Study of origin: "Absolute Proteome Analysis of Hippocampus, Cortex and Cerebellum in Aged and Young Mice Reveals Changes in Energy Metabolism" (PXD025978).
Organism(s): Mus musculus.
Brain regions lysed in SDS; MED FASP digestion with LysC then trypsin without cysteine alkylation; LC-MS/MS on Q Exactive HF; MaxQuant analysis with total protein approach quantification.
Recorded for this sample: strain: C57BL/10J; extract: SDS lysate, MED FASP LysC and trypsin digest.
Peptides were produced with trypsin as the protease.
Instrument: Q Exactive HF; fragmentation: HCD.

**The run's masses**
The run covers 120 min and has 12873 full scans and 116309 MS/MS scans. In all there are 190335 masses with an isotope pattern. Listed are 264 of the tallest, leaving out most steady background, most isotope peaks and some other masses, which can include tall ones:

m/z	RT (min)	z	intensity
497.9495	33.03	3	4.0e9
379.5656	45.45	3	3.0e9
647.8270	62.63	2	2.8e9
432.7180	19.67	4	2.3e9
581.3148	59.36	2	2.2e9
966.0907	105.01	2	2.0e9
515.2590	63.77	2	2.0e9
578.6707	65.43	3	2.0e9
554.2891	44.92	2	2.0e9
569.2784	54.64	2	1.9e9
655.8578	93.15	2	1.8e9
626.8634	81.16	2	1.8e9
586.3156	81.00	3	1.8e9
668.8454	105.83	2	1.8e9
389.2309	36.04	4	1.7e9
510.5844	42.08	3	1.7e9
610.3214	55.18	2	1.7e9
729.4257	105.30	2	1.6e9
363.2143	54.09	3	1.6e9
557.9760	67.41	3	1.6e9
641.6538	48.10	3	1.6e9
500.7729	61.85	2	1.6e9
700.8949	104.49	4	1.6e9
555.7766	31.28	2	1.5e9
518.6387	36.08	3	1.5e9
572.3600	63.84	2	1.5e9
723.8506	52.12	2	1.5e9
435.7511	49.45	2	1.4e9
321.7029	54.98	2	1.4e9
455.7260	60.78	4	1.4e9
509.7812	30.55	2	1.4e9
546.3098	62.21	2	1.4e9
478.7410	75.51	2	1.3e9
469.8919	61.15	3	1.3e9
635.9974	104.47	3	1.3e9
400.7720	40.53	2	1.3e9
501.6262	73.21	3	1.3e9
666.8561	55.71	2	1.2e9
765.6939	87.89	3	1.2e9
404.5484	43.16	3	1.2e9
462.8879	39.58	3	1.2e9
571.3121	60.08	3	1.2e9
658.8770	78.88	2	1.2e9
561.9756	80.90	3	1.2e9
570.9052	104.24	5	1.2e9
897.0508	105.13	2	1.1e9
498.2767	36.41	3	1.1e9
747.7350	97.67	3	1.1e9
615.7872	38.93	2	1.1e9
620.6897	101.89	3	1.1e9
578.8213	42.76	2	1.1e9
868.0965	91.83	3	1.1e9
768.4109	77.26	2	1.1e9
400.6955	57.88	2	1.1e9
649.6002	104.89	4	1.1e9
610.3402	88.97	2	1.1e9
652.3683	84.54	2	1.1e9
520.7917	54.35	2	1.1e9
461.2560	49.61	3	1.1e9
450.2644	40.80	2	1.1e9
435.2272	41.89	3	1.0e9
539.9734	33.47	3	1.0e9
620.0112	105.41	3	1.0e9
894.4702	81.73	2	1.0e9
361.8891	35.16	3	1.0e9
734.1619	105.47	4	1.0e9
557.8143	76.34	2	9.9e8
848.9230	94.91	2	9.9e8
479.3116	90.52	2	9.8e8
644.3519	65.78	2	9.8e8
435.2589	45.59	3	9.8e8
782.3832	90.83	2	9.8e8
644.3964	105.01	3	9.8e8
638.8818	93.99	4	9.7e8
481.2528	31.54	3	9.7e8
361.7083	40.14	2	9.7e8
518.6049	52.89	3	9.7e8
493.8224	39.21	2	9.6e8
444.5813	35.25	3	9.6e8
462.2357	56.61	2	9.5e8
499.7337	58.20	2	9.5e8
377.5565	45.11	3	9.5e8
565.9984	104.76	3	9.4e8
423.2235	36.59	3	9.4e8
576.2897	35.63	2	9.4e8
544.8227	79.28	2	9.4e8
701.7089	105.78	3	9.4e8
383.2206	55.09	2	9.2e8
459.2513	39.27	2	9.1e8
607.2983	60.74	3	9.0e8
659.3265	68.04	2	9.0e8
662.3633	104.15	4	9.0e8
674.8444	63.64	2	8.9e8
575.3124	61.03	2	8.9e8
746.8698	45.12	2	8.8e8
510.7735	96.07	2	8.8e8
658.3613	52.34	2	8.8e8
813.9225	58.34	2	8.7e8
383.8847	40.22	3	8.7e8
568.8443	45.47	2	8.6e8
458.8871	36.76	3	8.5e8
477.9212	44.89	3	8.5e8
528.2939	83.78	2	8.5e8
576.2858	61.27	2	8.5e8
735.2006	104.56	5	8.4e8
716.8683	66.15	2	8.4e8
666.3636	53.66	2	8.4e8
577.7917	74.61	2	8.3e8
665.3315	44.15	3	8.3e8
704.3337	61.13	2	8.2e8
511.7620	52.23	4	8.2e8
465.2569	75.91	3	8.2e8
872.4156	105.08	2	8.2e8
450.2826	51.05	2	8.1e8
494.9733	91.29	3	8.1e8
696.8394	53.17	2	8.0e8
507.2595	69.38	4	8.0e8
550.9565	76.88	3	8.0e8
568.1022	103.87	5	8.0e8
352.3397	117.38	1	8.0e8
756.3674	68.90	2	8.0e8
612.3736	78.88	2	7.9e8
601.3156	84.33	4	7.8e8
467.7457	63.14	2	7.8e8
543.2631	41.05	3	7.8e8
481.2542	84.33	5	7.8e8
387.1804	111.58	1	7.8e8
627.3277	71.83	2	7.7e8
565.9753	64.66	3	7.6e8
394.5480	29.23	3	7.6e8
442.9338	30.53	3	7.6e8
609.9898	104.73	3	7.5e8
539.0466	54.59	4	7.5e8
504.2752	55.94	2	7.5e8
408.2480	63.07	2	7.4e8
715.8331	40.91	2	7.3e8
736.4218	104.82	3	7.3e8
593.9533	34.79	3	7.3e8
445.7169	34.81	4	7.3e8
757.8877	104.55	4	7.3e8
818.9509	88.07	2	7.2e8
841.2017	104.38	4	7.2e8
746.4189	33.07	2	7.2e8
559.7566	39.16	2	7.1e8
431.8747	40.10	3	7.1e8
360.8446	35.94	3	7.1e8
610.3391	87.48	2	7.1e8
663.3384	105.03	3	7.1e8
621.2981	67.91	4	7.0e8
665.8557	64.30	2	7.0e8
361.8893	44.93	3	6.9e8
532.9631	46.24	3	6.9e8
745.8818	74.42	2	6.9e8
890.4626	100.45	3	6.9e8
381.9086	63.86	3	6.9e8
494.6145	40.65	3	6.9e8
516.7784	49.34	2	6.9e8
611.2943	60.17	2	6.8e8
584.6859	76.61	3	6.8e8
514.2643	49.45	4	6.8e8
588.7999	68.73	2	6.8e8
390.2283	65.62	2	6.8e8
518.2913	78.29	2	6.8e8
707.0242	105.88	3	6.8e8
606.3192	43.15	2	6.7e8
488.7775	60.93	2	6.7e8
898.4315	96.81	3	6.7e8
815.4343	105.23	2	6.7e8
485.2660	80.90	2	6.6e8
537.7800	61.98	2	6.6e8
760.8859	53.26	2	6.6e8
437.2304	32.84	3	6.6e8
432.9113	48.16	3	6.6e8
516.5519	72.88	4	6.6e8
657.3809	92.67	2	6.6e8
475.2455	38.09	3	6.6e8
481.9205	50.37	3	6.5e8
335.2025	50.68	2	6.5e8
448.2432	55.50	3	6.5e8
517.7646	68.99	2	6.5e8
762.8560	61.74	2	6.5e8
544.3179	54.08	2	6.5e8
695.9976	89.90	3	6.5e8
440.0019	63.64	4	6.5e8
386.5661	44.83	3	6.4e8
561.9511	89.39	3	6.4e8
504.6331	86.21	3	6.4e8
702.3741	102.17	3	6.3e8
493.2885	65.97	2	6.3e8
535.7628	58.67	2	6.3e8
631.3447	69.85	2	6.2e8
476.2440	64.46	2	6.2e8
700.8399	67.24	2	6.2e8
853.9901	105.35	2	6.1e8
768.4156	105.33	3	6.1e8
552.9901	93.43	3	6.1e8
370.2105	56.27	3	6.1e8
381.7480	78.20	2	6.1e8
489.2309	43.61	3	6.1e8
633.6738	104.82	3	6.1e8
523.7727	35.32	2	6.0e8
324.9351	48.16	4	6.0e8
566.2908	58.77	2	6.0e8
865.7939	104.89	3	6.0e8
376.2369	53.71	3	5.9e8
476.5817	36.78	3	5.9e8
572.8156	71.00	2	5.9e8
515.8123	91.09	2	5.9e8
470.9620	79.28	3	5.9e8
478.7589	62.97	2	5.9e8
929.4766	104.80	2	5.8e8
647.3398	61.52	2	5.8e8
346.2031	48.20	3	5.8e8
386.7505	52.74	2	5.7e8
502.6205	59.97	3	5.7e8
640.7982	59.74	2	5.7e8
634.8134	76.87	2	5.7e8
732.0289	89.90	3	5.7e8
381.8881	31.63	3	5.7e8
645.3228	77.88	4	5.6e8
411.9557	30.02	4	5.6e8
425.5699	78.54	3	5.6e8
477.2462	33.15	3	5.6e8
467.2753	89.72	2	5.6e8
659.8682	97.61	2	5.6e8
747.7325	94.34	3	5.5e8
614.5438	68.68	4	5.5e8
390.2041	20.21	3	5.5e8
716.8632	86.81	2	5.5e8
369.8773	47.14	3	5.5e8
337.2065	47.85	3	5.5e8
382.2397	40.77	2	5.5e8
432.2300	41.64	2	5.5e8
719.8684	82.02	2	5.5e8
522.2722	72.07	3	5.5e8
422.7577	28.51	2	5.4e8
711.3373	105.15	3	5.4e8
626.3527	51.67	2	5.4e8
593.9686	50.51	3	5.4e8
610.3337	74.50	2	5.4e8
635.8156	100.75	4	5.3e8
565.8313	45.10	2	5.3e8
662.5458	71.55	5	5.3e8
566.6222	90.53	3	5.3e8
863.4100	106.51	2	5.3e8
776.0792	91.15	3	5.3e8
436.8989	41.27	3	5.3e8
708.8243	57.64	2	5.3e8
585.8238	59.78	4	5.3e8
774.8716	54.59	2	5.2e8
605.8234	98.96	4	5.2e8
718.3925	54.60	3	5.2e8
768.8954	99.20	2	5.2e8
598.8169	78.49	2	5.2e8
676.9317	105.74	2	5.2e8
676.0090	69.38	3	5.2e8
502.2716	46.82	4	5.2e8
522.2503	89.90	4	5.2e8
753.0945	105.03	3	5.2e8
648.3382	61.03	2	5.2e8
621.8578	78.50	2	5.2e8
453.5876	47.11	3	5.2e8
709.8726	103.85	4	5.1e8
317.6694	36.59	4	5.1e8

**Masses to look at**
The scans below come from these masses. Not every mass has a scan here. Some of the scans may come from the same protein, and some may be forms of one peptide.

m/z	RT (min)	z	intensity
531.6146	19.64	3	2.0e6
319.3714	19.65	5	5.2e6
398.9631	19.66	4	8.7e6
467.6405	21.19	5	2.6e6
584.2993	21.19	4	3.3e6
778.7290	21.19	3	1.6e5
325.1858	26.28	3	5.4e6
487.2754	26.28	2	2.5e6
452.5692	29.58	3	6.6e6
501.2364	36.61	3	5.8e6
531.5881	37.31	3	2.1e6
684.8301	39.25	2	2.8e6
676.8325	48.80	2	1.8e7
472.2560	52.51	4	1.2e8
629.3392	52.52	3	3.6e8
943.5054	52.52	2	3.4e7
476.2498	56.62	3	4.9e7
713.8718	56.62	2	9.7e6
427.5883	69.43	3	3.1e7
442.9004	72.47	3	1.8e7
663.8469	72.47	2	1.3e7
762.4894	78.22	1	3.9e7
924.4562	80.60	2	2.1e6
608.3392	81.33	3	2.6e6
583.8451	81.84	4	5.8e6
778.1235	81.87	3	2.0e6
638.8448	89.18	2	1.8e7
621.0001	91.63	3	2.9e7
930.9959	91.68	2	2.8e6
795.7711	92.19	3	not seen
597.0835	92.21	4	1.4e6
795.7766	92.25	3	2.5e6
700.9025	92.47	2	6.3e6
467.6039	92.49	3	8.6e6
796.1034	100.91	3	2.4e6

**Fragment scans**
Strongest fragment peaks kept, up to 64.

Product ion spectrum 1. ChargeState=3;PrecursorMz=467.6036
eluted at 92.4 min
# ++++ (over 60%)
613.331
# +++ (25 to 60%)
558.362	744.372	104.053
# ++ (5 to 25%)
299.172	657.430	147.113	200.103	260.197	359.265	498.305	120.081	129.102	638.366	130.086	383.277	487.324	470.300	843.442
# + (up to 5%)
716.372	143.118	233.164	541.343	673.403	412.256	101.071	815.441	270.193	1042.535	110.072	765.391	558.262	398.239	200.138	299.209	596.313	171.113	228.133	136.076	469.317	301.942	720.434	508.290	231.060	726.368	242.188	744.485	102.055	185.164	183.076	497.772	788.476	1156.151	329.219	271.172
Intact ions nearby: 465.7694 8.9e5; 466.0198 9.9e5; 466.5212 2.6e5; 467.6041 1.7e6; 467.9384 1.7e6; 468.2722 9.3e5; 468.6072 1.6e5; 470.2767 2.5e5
Putative peptide: RLIDDMVAQVLK
Probability correct: 99%
Protein: Isocitrate dehydrogenase [NADP], mitochondrial (Idh2, P54071)
Peaks accounted for:
  147.113 y1
  260.197 y2
  359.265 y3
  487.324 y4
  558.362 y5
  657.430 y6
  329.219 y6++
  788.476 y7
  270.193 b2
  383.277 b3
  498.305 b4
  613.331 b5
  744.372 b6
  843.442 b7
  1042.535 b9
  129.102 y1-H2O
  130.086 y1-NH3
  242.188 y2-H2O
  469.317 y4-H2O
  470.300 y4-NH3
  271.172 y5-NH3++
  726.368 b6-H2O
  716.372 a6
  815.441 a7
  143.118 int VA-CO
  171.113 int VA
  200.103 int AQ
  200.138 int QV-CO
  228.133 int QV
  231.060 int DD
  299.172 int VAQ
  398.239 int VAQV
  412.256 int AQVL
  101.071 immonium Q
  104.053 immonium M

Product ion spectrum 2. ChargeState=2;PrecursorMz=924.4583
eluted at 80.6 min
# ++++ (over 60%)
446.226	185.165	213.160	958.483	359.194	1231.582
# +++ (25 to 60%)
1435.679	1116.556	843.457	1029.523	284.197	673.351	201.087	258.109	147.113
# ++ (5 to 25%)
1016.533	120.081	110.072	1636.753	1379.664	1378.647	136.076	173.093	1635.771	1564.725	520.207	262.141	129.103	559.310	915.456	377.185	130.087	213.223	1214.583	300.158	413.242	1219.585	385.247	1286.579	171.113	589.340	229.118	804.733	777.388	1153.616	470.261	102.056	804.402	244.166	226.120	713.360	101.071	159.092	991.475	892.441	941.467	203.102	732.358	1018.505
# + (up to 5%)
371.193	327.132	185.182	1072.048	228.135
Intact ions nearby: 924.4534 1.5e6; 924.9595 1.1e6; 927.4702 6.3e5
Putative peptide: LVAEGFDSAN(+0.98)GINISPDK
Probability correct: 99%
Protein: Serum paraoxonase/arylesterase 2 (Pon2, Q62086)
Peaks accounted for:
  147.113 y1
  262.141 y2
  359.194 y3
  446.226 y4
  559.310 y5
  673.351 y6
  843.457 y8
  958.483 y9
  1029.523 y10
  1116.556 y11
  1231.582 y12
  1378.647 y13
  1435.679 y14
  1564.725 y15
  213.160 b2
  284.197 b3
  413.242 b4
  470.261 b5
  732.358 b7
  129.103 y1-H2O
  130.087 y1-NH3
  941.467 y9-NH3
  185.165 a2
  385.247 a4
  915.456 parent-H2O++
  171.113 int VA
  173.093 int AE-CO
  201.087 int AE
  228.135 int IN
  258.109 int AEG
  300.158 int VAE
  102.056 immonium E
  120.081 immonium F

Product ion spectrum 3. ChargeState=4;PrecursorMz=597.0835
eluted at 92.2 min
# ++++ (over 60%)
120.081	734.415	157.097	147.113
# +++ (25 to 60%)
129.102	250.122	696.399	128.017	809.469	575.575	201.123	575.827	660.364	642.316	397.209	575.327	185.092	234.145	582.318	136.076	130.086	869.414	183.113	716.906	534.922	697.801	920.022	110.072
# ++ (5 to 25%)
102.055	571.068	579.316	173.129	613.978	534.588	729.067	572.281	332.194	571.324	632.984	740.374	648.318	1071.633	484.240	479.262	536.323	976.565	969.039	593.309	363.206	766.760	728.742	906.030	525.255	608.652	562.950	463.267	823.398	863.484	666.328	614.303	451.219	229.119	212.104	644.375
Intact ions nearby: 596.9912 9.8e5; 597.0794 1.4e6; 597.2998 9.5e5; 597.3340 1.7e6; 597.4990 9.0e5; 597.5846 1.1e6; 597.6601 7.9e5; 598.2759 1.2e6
Putative peptide: SPNGTIRNILGGTVFREPIICK
Probability correct: 90%
Protein: Isocitrate dehydrogenase [NADP], mitochondrial (Idh2, P54071)
Peaks accounted for:
  147.113 y1
  250.122 y2
  363.206 y3
  660.364 y12++
  716.906 y13++
  696.399 y19+++
  734.415 y20+++
  766.760 y21+++
  575.327 y21++++
  185.092 b2
  129.102 y1-H2O
  130.086 y1-NH3
  823.398 b8-NH3
  582.318 b12-NH3++
  157.097 a2
  102.055 immonium E
  120.081 immonium F
  575.575 y21++++ isotope
  575.827 y21++++ 2nd isotope

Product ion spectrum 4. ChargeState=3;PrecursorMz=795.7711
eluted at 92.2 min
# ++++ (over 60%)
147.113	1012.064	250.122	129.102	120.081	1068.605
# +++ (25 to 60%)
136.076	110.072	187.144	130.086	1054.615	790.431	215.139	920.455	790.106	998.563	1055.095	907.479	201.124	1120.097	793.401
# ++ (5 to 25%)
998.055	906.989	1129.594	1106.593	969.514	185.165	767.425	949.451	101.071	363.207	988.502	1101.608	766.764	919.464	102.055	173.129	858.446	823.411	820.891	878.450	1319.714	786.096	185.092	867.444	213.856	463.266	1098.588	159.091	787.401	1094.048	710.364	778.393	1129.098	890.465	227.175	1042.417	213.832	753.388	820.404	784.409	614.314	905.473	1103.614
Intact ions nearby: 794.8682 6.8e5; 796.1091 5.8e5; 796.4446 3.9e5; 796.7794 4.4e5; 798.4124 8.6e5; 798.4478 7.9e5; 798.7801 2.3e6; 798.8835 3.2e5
The same neutral mass as scan 3, at another charge and at about the same time. Shared peaks include that scan's b2, y1, y2, y3 and y21+++.
Putative peptide: SPNGTIRNILGGTVFREPIICK
Probability correct: 90%
Protein: Isocitrate dehydrogenase [NADP], mitochondrial (Idh2, P54071)
Peaks accounted for:
  147.113 y1
  250.122 y2
  363.207 y3
  1319.714 y12
  766.764 y21+++
  185.092 b2
  906.989 b17++
  1012.064 b19++
  1068.605 b20++
  1120.097 b21++
  129.102 y1-H2O
  130.086 y1-NH3
  823.411 b8-NH3
  1106.593 b11-NH3
  790.106 parent-NH3+++
  102.055 immonium E
  120.081 immonium F

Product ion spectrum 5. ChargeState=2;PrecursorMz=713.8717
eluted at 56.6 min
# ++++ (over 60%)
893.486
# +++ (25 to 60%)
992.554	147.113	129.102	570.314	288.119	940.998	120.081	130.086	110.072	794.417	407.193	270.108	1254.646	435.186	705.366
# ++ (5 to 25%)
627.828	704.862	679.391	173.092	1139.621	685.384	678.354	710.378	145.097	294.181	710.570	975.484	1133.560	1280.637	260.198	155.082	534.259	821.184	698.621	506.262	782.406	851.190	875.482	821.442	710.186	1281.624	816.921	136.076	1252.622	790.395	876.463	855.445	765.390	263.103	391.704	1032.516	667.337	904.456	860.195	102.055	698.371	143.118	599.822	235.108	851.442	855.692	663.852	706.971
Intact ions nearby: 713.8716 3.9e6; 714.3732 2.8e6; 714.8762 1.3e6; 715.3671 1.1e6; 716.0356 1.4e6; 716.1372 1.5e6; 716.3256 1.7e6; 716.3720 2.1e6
Putative peptide: ATDFVVDRAGTFK
Probability correct: 99%
Protein: Isocitrate dehydrogenase [NADP], mitochondrial (Idh2, P54071)
Peaks accounted for:
  147.113 y1
  294.181 y2
  679.391 y6
  794.417 y7
  893.486 y8
  992.554 y9
  1139.621 y10
  570.314 y10++
  1254.646 y11
  627.828 y11++
  678.354 y12++
  173.092 b2
  288.119 b3
  435.186 b4
  534.259 b5
  904.456 b8
  975.484 b9
  1032.516 b10
  1133.560 b11
  1280.637 b12
  129.102 y1-H2O
  130.086 y1-NH3
  506.262 y5-NH3
  875.482 y8-H2O
  876.463 y8-NH3
  155.082 b2-H2O
  270.108 b3-H2O
  145.097 a2
  407.193 a4
  704.862 parent-H2O++
  705.366 parent-NH3++
  235.108 int DF-CO
  263.103 int DF
  120.081 immonium F

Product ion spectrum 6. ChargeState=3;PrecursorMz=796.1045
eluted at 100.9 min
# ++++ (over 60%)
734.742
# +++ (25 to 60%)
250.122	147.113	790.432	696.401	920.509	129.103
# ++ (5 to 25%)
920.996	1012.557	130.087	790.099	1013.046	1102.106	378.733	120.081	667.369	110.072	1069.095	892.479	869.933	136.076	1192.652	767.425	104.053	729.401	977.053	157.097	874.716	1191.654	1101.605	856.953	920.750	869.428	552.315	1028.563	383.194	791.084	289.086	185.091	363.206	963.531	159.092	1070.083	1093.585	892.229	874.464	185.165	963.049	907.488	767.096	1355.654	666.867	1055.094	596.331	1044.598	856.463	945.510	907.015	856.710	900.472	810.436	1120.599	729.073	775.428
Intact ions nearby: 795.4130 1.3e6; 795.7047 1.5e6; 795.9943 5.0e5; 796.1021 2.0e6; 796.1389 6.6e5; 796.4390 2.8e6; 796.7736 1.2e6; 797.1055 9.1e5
Putative peptide: SPNGTIRN(+0.98)ILGGTVFREPIICK
Probability correct: 45%
Also possible: SPN(+0.98)GTIRNILGGTVFREPIICK 35%
Protein: Isocitrate dehydrogenase [NADP], mitochondrial (Idh2, P54071), if the peptide is right
Fragments explained for the leading candidate:
  147.113 y1
  250.122 y2
  363.206 y3
  1044.598 y19++
  1101.605 y20++
  734.742 y20+++
  767.096 y21+++
  185.091 b2
  907.488 b17++
  1012.557 b19++
  1069.095 b20++
  1120.599 b21++
  129.103 y1-H2O
  130.087 y1-NH3
  157.097 a2
  790.099 parent-H2O+++
  790.432 parent-NH3+++
  120.081 immonium F
  767.425 y21+++ isotope
  1102.106 y20++ isotope

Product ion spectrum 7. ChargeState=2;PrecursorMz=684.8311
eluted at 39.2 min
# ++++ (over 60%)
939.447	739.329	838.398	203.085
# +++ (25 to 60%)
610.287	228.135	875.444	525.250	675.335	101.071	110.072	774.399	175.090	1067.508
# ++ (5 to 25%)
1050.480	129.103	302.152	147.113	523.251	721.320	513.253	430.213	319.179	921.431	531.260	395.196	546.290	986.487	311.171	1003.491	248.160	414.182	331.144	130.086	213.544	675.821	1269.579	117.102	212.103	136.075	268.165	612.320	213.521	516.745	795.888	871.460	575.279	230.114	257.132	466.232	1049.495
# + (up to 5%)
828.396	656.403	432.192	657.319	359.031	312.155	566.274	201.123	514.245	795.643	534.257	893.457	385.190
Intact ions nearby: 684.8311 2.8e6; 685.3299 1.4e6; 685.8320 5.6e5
Putative peptide: VCVQTVESGAM(+15.99)TK
Probability correct: 99%
Protein: Isocitrate dehydrogenase [NADP], mitochondrial (Idh2, P54071)
Peaks accounted for:
  147.113 y1
  248.160 y2
  395.196 y3
  466.232 y4
  523.251 y5
  610.287 y6
  739.329 y7
  838.398 y8
  939.447 y9
  1067.508 y10
  534.257 y10++
  1269.579 y12
  203.085 b2
  302.152 b3
  430.213 b4
  531.260 b5
  129.103 y1-H2O
  130.086 y1-NH3
  546.290 y6-CH4SO
  675.335 y7-CH4SO
  721.320 y7-H2O
  774.399 y8-CH4SO
  875.444 y9-CH4SO
  921.431 y9-H2O
  1049.495 y10-H2O
  1050.480 y10-NH3
  525.250 y10-H2O++
  575.279 y11-NH3++
  513.253 b5-H2O
  612.320 b6-H2O
  828.396 b8-H2O
  175.090 a2
  675.821 parent-H2O++
  201.123 int TV
  212.103 int QT-H2O
  228.135 int VQ
  230.114 int QT
  331.144 int CVQ
  432.192 int CVQT
  101.071 immonium Q

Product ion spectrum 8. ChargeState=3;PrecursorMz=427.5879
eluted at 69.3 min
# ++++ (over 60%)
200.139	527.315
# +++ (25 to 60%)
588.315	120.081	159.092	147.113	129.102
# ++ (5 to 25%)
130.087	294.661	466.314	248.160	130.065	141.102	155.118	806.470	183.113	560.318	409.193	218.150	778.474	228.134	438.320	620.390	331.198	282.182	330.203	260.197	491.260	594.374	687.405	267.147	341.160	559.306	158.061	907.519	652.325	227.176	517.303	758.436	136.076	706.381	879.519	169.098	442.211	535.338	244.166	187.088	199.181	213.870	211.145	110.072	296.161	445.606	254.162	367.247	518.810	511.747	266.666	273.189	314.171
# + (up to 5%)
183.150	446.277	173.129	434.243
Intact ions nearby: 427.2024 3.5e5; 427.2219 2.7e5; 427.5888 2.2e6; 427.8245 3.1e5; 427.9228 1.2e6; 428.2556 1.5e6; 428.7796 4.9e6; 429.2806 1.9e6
Putative peptide: NIPRLVPGWTK
Probability correct: 99%
Protein: Isocitrate dehydrogenase [NADP], mitochondrial (Idh2, P54071)
Peaks accounted for:
  147.113 y1
  248.160 y2
  434.243 y3
  491.260 y4
  588.315 y5
  294.661 y5++
  527.315 y9++
  228.134 b2
  594.374 b5
  517.303 b9++
  129.102 y1-H2O
  130.087 y1-NH3
  559.306 b10-NH3++
  200.139 a2
  183.150 int IP-CO
  211.145 int IP
  254.162 int PR
  341.160 int PGW
  367.247 int IPR
  442.211 int PGWT
  466.314 int PRLV
  620.390 int PRLVPG
  159.092 immonium W

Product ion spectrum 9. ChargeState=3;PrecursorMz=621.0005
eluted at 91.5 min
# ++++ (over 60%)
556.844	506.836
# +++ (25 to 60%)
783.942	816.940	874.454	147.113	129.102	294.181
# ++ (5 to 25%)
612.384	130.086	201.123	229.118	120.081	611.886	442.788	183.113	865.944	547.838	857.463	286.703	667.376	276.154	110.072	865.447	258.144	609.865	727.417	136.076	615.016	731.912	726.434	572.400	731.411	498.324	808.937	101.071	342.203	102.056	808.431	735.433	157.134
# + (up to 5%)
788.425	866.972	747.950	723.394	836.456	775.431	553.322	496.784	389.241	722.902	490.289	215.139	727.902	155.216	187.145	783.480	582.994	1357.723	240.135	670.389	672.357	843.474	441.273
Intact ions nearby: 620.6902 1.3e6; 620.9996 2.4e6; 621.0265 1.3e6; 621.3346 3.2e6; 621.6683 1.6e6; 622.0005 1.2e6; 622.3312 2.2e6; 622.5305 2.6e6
Putative peptide: LDGNQDLIRFAQTLEK
Probability correct: 99%
Protein: Isocitrate dehydrogenase [NADP], mitochondrial (Idh2, P54071)
Peaks accounted for:
  147.113 y1
  276.154 y2
  389.241 y3
  490.289 y4
  836.456 y7
  496.784 y8++
  553.322 y9++
  609.865 y10++
  667.376 y11++
  731.411 y12++
  788.425 y13++
  816.940 y14++
  874.454 y15++
  229.118 b2
  129.102 y1-H2O
  130.086 y1-NH3
  672.357 y6-NH3
  722.902 y12-NH3++
  808.431 y14-NH3++
  865.447 y15-H2O++
  865.944 y15-NH3++
  201.123 a2
  258.144 a3
  342.203 int DLI
  101.071 immonium Q
  102.056 immonium E
  120.081 immonium F
  731.912 y12++ isotope
  808.937 y14-NH3++ isotope

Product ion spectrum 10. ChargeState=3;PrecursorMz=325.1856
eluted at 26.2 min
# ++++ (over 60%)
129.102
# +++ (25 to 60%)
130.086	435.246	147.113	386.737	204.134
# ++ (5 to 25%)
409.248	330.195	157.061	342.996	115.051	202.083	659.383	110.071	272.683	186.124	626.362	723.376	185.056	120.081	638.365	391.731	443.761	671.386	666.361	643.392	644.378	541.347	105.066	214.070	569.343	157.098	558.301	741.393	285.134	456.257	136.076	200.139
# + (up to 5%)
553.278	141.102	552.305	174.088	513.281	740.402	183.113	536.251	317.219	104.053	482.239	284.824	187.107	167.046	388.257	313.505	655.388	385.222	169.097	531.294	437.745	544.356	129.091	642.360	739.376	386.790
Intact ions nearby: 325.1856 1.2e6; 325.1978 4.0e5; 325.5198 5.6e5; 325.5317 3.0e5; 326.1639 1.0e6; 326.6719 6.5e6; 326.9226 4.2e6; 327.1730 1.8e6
Putative peptide: SNLDRALGK
Probability correct: 99%
Protein: Isocitrate dehydrogenase [NADP], mitochondrial (Idh2, P54071)
Peaks accounted for:
  147.113 y1
  204.134 y2
  317.219 y3
  388.257 y4
  544.356 y5
  272.683 y5++
  659.383 y6
  330.195 y6++
  386.737 y7++
  443.761 y8++
  202.083 b2
  129.102 y1-H2O
  130.086 y1-NH3
  186.124 y2-H2O
  187.107 y2-NH3
  642.360 y6-NH3
  435.246 y8-NH3++
  185.056 b2-NH3
  174.088 a2
  385.222 int LDR
  456.257 int LDRA

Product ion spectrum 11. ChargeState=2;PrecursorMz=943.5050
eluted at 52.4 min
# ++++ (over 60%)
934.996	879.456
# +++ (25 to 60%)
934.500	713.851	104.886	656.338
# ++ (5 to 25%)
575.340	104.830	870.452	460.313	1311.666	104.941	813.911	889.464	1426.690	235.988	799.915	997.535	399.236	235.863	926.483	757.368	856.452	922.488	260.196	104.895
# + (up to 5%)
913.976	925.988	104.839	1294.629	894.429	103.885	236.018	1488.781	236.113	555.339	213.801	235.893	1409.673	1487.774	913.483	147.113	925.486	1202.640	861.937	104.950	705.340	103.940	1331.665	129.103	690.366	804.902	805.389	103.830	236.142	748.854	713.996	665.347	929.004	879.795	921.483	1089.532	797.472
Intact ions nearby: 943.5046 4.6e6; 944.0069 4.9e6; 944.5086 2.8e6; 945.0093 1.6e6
Putative peptide: RIERELAEAQDDSILK
Probability correct: 99%
Protein: ATP synthase F(0) complex subunit e, mitochondrial (Atp5me, Q06185)
Peaks accounted for:
  147.113 y1
  260.196 y2
  460.313 y4
  575.340 y5
  690.366 y6
  889.464 y8
  1089.532 y10
  1202.640 y11
  1331.665 y12
  1487.774 y13
  399.236 b3
  555.339 b4
  797.472 b6
  997.535 b8
  1311.666 b11
  656.338 b11++
  1426.690 b12
  713.851 b12++
  757.368 b13++
  813.911 b14++
  870.452 b15++
  129.103 y1-H2O
  799.915 y14-H2O++
  856.452 y15-H2O++
  1294.629 b11-NH3
  1409.673 b12-NH3
  705.340 b12-NH3++
  748.854 b13-NH3++
  804.902 b14-H2O++
  805.389 b14-NH3++
  861.937 b15-NH3++
  934.500 parent-H2O++
  934.996 parent-NH3++
  1488.781 y13 isotope

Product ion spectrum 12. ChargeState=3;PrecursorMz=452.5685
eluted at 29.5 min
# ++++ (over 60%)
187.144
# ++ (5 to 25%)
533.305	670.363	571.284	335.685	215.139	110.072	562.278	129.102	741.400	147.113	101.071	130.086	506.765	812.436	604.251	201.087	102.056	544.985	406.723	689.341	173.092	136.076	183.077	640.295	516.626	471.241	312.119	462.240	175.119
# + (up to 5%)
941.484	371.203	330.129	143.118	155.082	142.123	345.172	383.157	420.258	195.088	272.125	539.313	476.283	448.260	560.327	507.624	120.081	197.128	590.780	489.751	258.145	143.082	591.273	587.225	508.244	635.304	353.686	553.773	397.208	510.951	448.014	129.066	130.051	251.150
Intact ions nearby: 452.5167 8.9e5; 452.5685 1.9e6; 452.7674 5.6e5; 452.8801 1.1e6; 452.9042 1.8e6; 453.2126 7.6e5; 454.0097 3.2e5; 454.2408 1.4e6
Putative peptide: TIEAEAAHGTVTR
Probability correct: 99%
Protein: Isocitrate dehydrogenase [NADP], mitochondrial (Idh2, P54071)
Peaks accounted for:
  175.119 y1
  476.283 y4
  533.305 y5
  670.363 y6
  335.685 y6++
  741.400 y7
  371.203 y7++
  812.436 y8
  406.723 y8++
  941.484 y9
  471.241 y9++
  506.765 y10++
  571.284 y11++
  215.139 b2
  462.240 y9-H2O++
  562.278 y11-H2O++
  197.128 b2-H2O
  397.208 b4-H2O
  187.144 a2
  143.082 int AA
  173.092 int EA-CO
  183.077 int EA-H2O
  195.088 int HG
  201.087 int EA
  258.145 int GTV
  272.125 int AEA
  312.119 int EAE-H2O
  330.129 int EAE
  102.056 immonium E
  110.072 immonium H

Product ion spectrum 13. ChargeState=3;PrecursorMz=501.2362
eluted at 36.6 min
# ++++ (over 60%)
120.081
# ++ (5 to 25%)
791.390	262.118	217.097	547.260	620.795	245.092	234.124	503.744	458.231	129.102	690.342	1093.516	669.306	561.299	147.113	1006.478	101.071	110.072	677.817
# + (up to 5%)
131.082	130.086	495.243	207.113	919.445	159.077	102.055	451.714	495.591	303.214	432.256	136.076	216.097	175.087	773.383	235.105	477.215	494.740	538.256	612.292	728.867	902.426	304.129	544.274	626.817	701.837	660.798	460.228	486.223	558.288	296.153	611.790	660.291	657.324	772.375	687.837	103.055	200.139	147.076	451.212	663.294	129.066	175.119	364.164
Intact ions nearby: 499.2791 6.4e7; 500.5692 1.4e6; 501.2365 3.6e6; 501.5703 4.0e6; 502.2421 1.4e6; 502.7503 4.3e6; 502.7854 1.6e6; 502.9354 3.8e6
Putative peptide: FNFSSQTEEERK
Probability correct: 99%
Protein: Na(+)/citrate cotransporter (Slc13a5, Q67BT3)
Peaks accounted for:
  147.113 y1
  303.214 y2
  432.256 y3
  561.299 y4
  690.342 y5
  791.390 y6
  919.445 y7
  460.228 y7++
  1006.478 y8
  503.744 y8++
  1093.516 y9
  547.260 y9++
  620.795 y10++
  677.817 y11++
  262.118 b2
  129.102 y1-H2O
  130.086 y1-NH3
  544.274 y4-NH3
  773.383 y6-H2O
  902.426 y7-NH3
  451.714 y7-NH3++
  494.740 y8-H2O++
  538.256 y9-H2O++
  611.790 y10-H2O++
  669.306 y11-NH3++
  245.092 b2-NH3
  234.124 a2
  216.097 int SQ
  101.071 immonium Q
  102.055 immonium E
  120.081 immonium F
  612.292 y10-H2O++ isotope

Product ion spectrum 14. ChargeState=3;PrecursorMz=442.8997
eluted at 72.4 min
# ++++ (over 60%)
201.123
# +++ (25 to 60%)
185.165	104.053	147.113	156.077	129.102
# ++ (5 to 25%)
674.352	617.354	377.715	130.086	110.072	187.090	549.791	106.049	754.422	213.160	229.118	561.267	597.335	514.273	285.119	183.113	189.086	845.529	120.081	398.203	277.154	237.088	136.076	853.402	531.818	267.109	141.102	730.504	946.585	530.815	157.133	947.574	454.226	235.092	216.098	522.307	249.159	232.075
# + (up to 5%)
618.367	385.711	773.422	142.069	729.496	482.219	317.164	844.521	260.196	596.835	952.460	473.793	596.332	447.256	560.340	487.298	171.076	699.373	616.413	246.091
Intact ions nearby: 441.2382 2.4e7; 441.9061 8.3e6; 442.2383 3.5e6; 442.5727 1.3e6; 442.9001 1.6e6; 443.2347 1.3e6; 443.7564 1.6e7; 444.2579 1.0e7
Putative peptide: DLAGCIHGLSNVK
Probability correct: 99%
Protein: Isocitrate dehydrogenase [NADP], mitochondrial (Idh2, P54071)
Peaks accounted for:
  147.113 y1
  447.256 y4
  560.340 y5
  754.422 y7
  377.715 y7++
  514.273 y10++
  549.791 y11++
  229.118 b2
  129.102 y1-H2O
  130.086 y1-NH3
  201.123 a2
  232.075 int AGC
  110.072 immonium H

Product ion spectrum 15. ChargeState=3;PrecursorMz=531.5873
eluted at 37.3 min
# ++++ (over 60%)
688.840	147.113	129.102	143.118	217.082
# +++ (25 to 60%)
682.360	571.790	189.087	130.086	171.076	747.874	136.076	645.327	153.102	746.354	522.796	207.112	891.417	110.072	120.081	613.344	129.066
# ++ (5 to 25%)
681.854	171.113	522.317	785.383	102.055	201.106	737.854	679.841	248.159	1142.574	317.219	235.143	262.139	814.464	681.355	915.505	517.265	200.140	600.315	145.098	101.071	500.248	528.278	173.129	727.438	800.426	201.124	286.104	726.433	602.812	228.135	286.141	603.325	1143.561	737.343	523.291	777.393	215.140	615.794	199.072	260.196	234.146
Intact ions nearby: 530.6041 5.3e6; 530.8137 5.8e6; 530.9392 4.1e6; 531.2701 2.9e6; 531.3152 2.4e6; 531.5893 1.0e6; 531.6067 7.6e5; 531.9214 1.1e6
Putative peptide: TDSFSCNVRHEGLK
Probability correct: 99%
Protein: Immunoglobulin heavy constant gamma 2B (Ighg2b, P01867)
Peaks accounted for:
  147.113 y1
  260.196 y2
  317.219 y3
  528.278 y9++
  1142.574 y10
  571.790 y10++
  645.327 y11++
  688.840 y12++
  746.354 y13++
  217.082 b2
  129.102 y1-H2O
  130.086 y1-NH3
  679.841 y12-H2O++
  737.343 y13-H2O++
  199.072 b2-H2O
  286.104 b3-H2O
  189.087 a2
  143.118 int GL-CO
  171.113 int GL
  102.055 immonium E
  110.072 immonium H
  120.081 immonium F

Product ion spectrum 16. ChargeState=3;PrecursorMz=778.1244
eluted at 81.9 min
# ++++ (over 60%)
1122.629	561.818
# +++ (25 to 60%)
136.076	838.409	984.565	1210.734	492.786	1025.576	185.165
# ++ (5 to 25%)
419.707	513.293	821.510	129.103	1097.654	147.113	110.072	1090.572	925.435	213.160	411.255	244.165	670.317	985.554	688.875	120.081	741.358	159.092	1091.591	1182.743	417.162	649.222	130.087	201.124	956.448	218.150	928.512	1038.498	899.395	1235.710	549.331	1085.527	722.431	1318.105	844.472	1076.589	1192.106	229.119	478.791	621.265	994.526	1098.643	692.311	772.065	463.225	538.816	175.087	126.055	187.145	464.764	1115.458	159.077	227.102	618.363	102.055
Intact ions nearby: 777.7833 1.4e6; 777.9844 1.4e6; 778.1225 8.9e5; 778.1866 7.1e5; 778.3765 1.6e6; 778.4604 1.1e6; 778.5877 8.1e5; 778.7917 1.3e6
Putative peptide: GLVRAPQVYILPPPAEQLSRK
Probability correct: 90%
Protein: Immunoglobulin heavy constant gamma 2B (Ighg2b, P01867)
Peaks accounted for:
  147.113 y1
  928.512 y8
  464.764 y8++
  1025.576 y9
  513.293 y9++
  1122.629 y10
  561.818 y10++
  1235.710 y11
  618.363 y11++
  722.431 b7
  821.510 b8
  411.255 b8++
  984.565 b9
  492.786 b9++
  1097.654 b10
  549.331 b10++
  1210.734 b11
  129.103 y1-H2O
  130.087 y1-NH3
  1182.743 a11
  185.165 int LV-CO
  201.124 int LS
  213.160 int LV
  102.055 immonium E
  136.076 immonium Y

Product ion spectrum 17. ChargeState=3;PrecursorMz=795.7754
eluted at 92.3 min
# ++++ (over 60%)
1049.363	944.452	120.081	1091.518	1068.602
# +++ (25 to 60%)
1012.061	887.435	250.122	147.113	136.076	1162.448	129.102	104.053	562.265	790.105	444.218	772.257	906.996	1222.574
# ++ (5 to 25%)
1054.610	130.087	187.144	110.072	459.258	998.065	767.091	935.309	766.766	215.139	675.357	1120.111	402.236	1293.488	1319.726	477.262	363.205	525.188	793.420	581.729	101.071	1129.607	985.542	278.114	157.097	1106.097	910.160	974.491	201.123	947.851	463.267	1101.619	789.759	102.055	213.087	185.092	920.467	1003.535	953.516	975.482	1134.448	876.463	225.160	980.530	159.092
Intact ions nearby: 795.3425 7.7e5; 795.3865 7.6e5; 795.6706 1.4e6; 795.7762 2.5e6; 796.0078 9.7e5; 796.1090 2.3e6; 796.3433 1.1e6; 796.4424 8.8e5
Same neutral mass as scan 3, in a different charge state and at about the same time. The peaks in common include scan 3's b2, y1, y2, y3 and y21+++.
Putative peptide: SPNGTIRNILGGTVFREPIICK
Probability correct: 90%
Protein: Isocitrate dehydrogenase [NADP], mitochondrial (Idh2, P54071)
Peaks accounted for:
  147.113 y1
  250.122 y2
  363.205 y3
  1319.726 y12
  766.766 y21+++
  185.092 b2
  953.516 b9
  477.262 b9++
  906.996 b17++
  1012.061 b19++
  1068.602 b20++
  1120.111 b21++
  129.102 y1-H2O
  130.087 y1-NH3
  459.258 y4-NH3
  1003.535 b19-NH3++
  157.097 a2
  790.105 parent-NH3+++
  102.055 immonium E
  120.081 immonium F
Probable co-eluting peptide: DMHGDSEYNIMFGPDICGPGTK (3+), giving y4 402.236, y6 562.265, b7 772.257, y9 887.435, y10 944.452, b9 1049.363, y11 1091.518, b10 1162.448, b11 1293.488

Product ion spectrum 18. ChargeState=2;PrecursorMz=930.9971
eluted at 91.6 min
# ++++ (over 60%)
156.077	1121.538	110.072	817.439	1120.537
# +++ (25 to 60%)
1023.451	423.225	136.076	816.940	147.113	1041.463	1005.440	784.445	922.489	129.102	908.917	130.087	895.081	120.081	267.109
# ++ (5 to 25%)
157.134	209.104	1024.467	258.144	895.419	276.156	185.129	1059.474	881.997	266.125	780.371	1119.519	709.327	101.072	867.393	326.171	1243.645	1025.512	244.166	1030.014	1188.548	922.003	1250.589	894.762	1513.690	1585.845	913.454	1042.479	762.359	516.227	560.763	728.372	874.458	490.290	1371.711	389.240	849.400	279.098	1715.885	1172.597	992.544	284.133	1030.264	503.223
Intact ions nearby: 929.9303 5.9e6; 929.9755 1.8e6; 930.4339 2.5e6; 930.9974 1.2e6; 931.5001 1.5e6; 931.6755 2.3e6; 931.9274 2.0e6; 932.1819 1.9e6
Same neutral mass as scan 9, at another charge and at about the same time. Shared peaks include that scan's y1, y2, y3, y4, y14++ and y15++.
Putative peptide: LDGNQDLIRFAQTLEK
Probability correct: 99%
Protein: Isocitrate dehydrogenase [NADP], mitochondrial (Idh2, P54071)
Peaks accounted for:
  147.113 y1
  276.156 y2
  389.240 y3
  490.290 y4
  992.544 y8
  816.940 y14++
  874.458 y15++
  1172.597 b10
  1243.645 b11
  1371.711 b12
  1585.845 b14
  129.102 y1-H2O
  130.087 y1-NH3
  728.372 b13-NH3++
  258.144 a3
  922.003 parent-H2O++
  922.489 parent-NH3++
  101.072 immonium Q
  120.081 immonium F
  817.439 y14++ isotope

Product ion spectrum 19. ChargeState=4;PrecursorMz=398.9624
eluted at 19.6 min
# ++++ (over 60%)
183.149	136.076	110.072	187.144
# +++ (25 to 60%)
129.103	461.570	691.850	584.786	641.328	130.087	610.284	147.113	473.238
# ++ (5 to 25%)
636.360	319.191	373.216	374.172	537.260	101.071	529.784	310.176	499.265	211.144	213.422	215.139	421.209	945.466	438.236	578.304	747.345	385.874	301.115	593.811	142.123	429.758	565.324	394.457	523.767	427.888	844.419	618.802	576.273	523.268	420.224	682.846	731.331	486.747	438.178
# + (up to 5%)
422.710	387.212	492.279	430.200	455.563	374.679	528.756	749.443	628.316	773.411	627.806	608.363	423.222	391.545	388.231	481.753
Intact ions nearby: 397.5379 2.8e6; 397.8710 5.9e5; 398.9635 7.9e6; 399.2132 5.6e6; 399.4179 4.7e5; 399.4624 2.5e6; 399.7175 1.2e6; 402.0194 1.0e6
Putative peptide: PITIGRHAHGDQYK
Probability correct: 99%
Protein: Isocitrate dehydrogenase [NADP], mitochondrial (Idh2, P54071)
Peaks accounted for:
  147.113 y1
  310.176 y2
  438.236 y3
  610.284 y5
  747.345 y6
  374.172 y6++
  584.786 y10++
  641.328 y11++
  427.888 y11+++
  691.850 y12++
  461.570 y12+++
  499.265 y13+++
  211.144 b2
  388.231 b7++
  492.279 b9++
  578.304 b11++
  385.874 b11+++
  129.103 y1-H2O
  130.087 y1-NH3
  420.224 y3-H2O
  421.209 y3-NH3
  576.273 y10-NH3++
  682.846 y12-H2O++
  183.149 a2
  394.457 parent-H2O++++
  187.144 int IT-CO
  215.139 int IT
  301.115 int GDQ
  101.071 immonium Q
  110.072 immonium H
  136.076 immonium Y

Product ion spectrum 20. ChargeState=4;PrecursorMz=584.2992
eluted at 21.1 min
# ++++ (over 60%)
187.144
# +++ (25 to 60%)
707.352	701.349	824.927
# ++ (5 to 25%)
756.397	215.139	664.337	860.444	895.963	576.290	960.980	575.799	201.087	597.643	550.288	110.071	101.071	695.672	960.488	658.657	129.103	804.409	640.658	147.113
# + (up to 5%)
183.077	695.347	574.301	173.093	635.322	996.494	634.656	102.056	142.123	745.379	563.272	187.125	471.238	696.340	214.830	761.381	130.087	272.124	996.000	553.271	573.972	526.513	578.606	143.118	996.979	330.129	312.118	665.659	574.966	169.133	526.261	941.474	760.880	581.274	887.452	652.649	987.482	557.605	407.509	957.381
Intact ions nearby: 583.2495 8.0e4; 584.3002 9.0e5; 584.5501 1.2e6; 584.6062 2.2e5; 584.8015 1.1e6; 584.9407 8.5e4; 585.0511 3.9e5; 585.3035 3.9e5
Against scan 12, the neutral mass is about 978.48 Da heavier. Shared peaks include scan 12's b2. Shifted by that mass, divided by the ion's charge: that scan's y6++ to 824.927 (y13++ here), y8++ to 895.963 (y15++ here), y9++ to 960.488 (y16++ here), y10++ to 996.000 (y17++ here).
Putative peptide: TIEAEAAHGTVTRHYREHQK
Probability correct: 90%
Protein: Isocitrate dehydrogenase [NADP], mitochondrial (Idh2, P54071)
Peaks accounted for:
  147.113 y1
  860.444 y6
  756.397 y12++
  824.927 y13++
  550.288 y13+++
  573.972 y14+++
  895.963 y15++
  597.643 y15+++
  960.488 y16++
  640.658 y16+++
  996.000 y17++
  664.337 y17+++
  707.352 y18+++
  215.139 b2
  129.103 y1-H2O
  130.087 y1-NH3
  887.452 y15-NH3++
  987.482 y17-NH3++
  187.144 a2
  173.093 int EA-CO
  183.077 int EA-H2O
  201.087 int EA
  272.124 int AEA
  312.118 int EAE-H2O
  330.129 int EAE
  101.071 immonium Q
  102.056 immonium E
  110.071 immonium H
  996.494 y17++ isotope

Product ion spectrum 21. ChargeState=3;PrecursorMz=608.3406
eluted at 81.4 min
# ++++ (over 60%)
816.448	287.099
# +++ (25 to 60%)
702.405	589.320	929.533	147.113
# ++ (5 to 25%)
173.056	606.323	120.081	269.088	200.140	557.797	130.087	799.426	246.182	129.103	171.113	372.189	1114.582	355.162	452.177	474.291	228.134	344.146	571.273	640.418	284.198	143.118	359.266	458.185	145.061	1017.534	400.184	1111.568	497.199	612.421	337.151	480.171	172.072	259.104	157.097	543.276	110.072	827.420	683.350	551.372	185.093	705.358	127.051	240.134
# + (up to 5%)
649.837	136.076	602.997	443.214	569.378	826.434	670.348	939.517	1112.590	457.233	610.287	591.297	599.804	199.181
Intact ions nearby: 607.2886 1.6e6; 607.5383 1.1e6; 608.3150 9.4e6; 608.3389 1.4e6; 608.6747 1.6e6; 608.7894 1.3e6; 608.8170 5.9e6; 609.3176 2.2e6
Putative peptide: AVLLQSPPPCISQWRK
Probability correct: 90%
Protein: UMP-CMP kinase 2, mitochondrial (Cmpk2, Q3U5Q7)
Peaks accounted for:
  147.113 y1
  1017.534 y8
  1114.582 y9
  557.797 y9++
  606.323 y10++
  649.837 y11++
  171.113 b2
  284.198 b3
  129.103 y1-H2O
  130.087 y1-NH3
  705.358 y12-NH3++
  143.118 a2
Probable co-eluting peptide: DGNINIDDLVK (2+), giving b2 173.056, y2 246.182, b3 287.099, y3 359.266, b4 400.184, y4 474.291, y5 589.320, y6 702.405, y7 816.448, y8 929.533

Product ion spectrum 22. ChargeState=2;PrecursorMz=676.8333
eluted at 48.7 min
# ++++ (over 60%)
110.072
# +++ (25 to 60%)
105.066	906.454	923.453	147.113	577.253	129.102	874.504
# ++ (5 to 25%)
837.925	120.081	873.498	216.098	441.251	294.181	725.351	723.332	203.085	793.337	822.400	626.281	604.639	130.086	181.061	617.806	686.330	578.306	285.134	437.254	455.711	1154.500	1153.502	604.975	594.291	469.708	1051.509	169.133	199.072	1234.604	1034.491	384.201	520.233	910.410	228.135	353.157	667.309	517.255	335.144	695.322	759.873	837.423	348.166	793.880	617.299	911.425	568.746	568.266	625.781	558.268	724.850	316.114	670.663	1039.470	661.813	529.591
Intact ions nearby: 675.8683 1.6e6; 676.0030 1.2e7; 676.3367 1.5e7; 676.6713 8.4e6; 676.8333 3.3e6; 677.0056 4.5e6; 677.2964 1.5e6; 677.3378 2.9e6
Relative to scan 7, this peptide measures about 16.00 Da lighter. The peaks in common include scan 7's b2 and y1. Shifted by that mass: that scan's y6 to 594.291, y7 to 723.332, y8 to 822.400, y9 to 923.453, y10 to 1051.509.
Putative peptide: VCVQTVESGAMTK
Probability correct: 99%
Protein: Isocitrate dehydrogenase [NADP], mitochondrial (Idh2, P54071)
Peaks accounted for:
  147.113 y1
  594.291 y6
  723.332 y7
  822.400 y8
  923.453 y9
  1051.509 y10
  203.085 b2
  129.102 y1-H2O
  130.086 y1-NH3
  1034.491 y10-NH3
  517.255 y10-H2O++

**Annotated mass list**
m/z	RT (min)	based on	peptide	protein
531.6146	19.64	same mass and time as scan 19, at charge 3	PITIGRHAHGDQYK	Idh2
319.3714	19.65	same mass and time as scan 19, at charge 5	PITIGRHAHGDQYK	Idh2
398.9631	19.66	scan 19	PITIGRHAHGDQYK	Idh2
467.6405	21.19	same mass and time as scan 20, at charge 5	TIEAEAAHGTVTRHYREHQK	Idh2
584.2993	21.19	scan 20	TIEAEAAHGTVTRHYREHQK	Idh2
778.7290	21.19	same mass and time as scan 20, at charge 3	TIEAEAAHGTVTRHYREHQK	Idh2
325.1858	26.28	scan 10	SNLDRALGK	Idh2
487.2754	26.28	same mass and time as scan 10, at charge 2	SNLDRALGK	Idh2
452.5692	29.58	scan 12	TIEAEAAHGTVTR	Idh2
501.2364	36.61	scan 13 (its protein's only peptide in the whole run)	FNFSSQTEEERK	Slc13a5 (rests on one peptide)
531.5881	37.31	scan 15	TDSFSCNVRHEGLK	Ighg2b
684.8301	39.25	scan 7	VCVQTVESGAM(+15.99)TK	Idh2
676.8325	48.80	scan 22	VCVQTVESGAMTK	Idh2
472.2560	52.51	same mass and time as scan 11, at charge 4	RIERELAEAQDDSILK	Atp5me
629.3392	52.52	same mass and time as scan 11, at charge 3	RIERELAEAQDDSILK	Atp5me
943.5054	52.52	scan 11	RIERELAEAQDDSILK	Atp5me
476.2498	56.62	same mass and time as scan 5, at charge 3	ATDFVVDRAGTFK	Idh2
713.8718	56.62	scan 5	ATDFVVDRAGTFK	Idh2
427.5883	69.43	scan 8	NIPRLVPGWTK	Idh2
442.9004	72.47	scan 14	DLAGCIHGLSNVK	Idh2
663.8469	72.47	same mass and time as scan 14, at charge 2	DLAGCIHGLSNVK	Idh2
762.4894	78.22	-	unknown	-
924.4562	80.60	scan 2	LVAEGFDSAN(+0.98)GINISPDK	Pon2
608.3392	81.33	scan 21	AVLLQSPPPCISQWRK	Cmpk2
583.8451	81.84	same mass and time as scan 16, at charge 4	GLVRAPQVYILPPPAEQLSRK	Ighg2b
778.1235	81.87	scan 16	GLVRAPQVYILPPPAEQLSRK	Ighg2b
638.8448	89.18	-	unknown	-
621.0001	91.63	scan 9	LDGNQDLIRFAQTLEK	Idh2
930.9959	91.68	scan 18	LDGNQDLIRFAQTLEK	Idh2
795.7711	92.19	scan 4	SPNGTIRNILGGTVFREPIICK	Idh2
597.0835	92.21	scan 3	SPNGTIRNILGGTVFREPIICK	Idh2
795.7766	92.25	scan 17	SPNGTIRNILGGTVFREPIICK	Idh2
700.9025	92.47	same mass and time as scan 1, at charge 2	RLIDDMVAQVLK	Idh2
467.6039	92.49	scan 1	RLIDDMVAQVLK	Idh2
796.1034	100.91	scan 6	SPNGTIRN(+0.98)ILGGTVFREPIICK (only a guess)	Idh2, if the peptide is right

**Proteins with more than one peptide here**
- Scans 1, 3, 4, 5, 7, 8, 9, 10, 12, 14, 17, 18, 19, 20 and 22: 11 peptides of Isocitrate dehydrogenase [NADP], mitochondrial (Idh2, P54071). These scans cover residues 134-193, 288-299, 341-360, 385-426 and 443-451 of its 452 residues. Scan 6 may belong here too.
- Scans 15 and 16: 2 peptides of Immunoglobulin heavy constant gamma 2B (Ighg2b, P01867). These scans cover residues 229-249 and 308-321 of its 404 residues.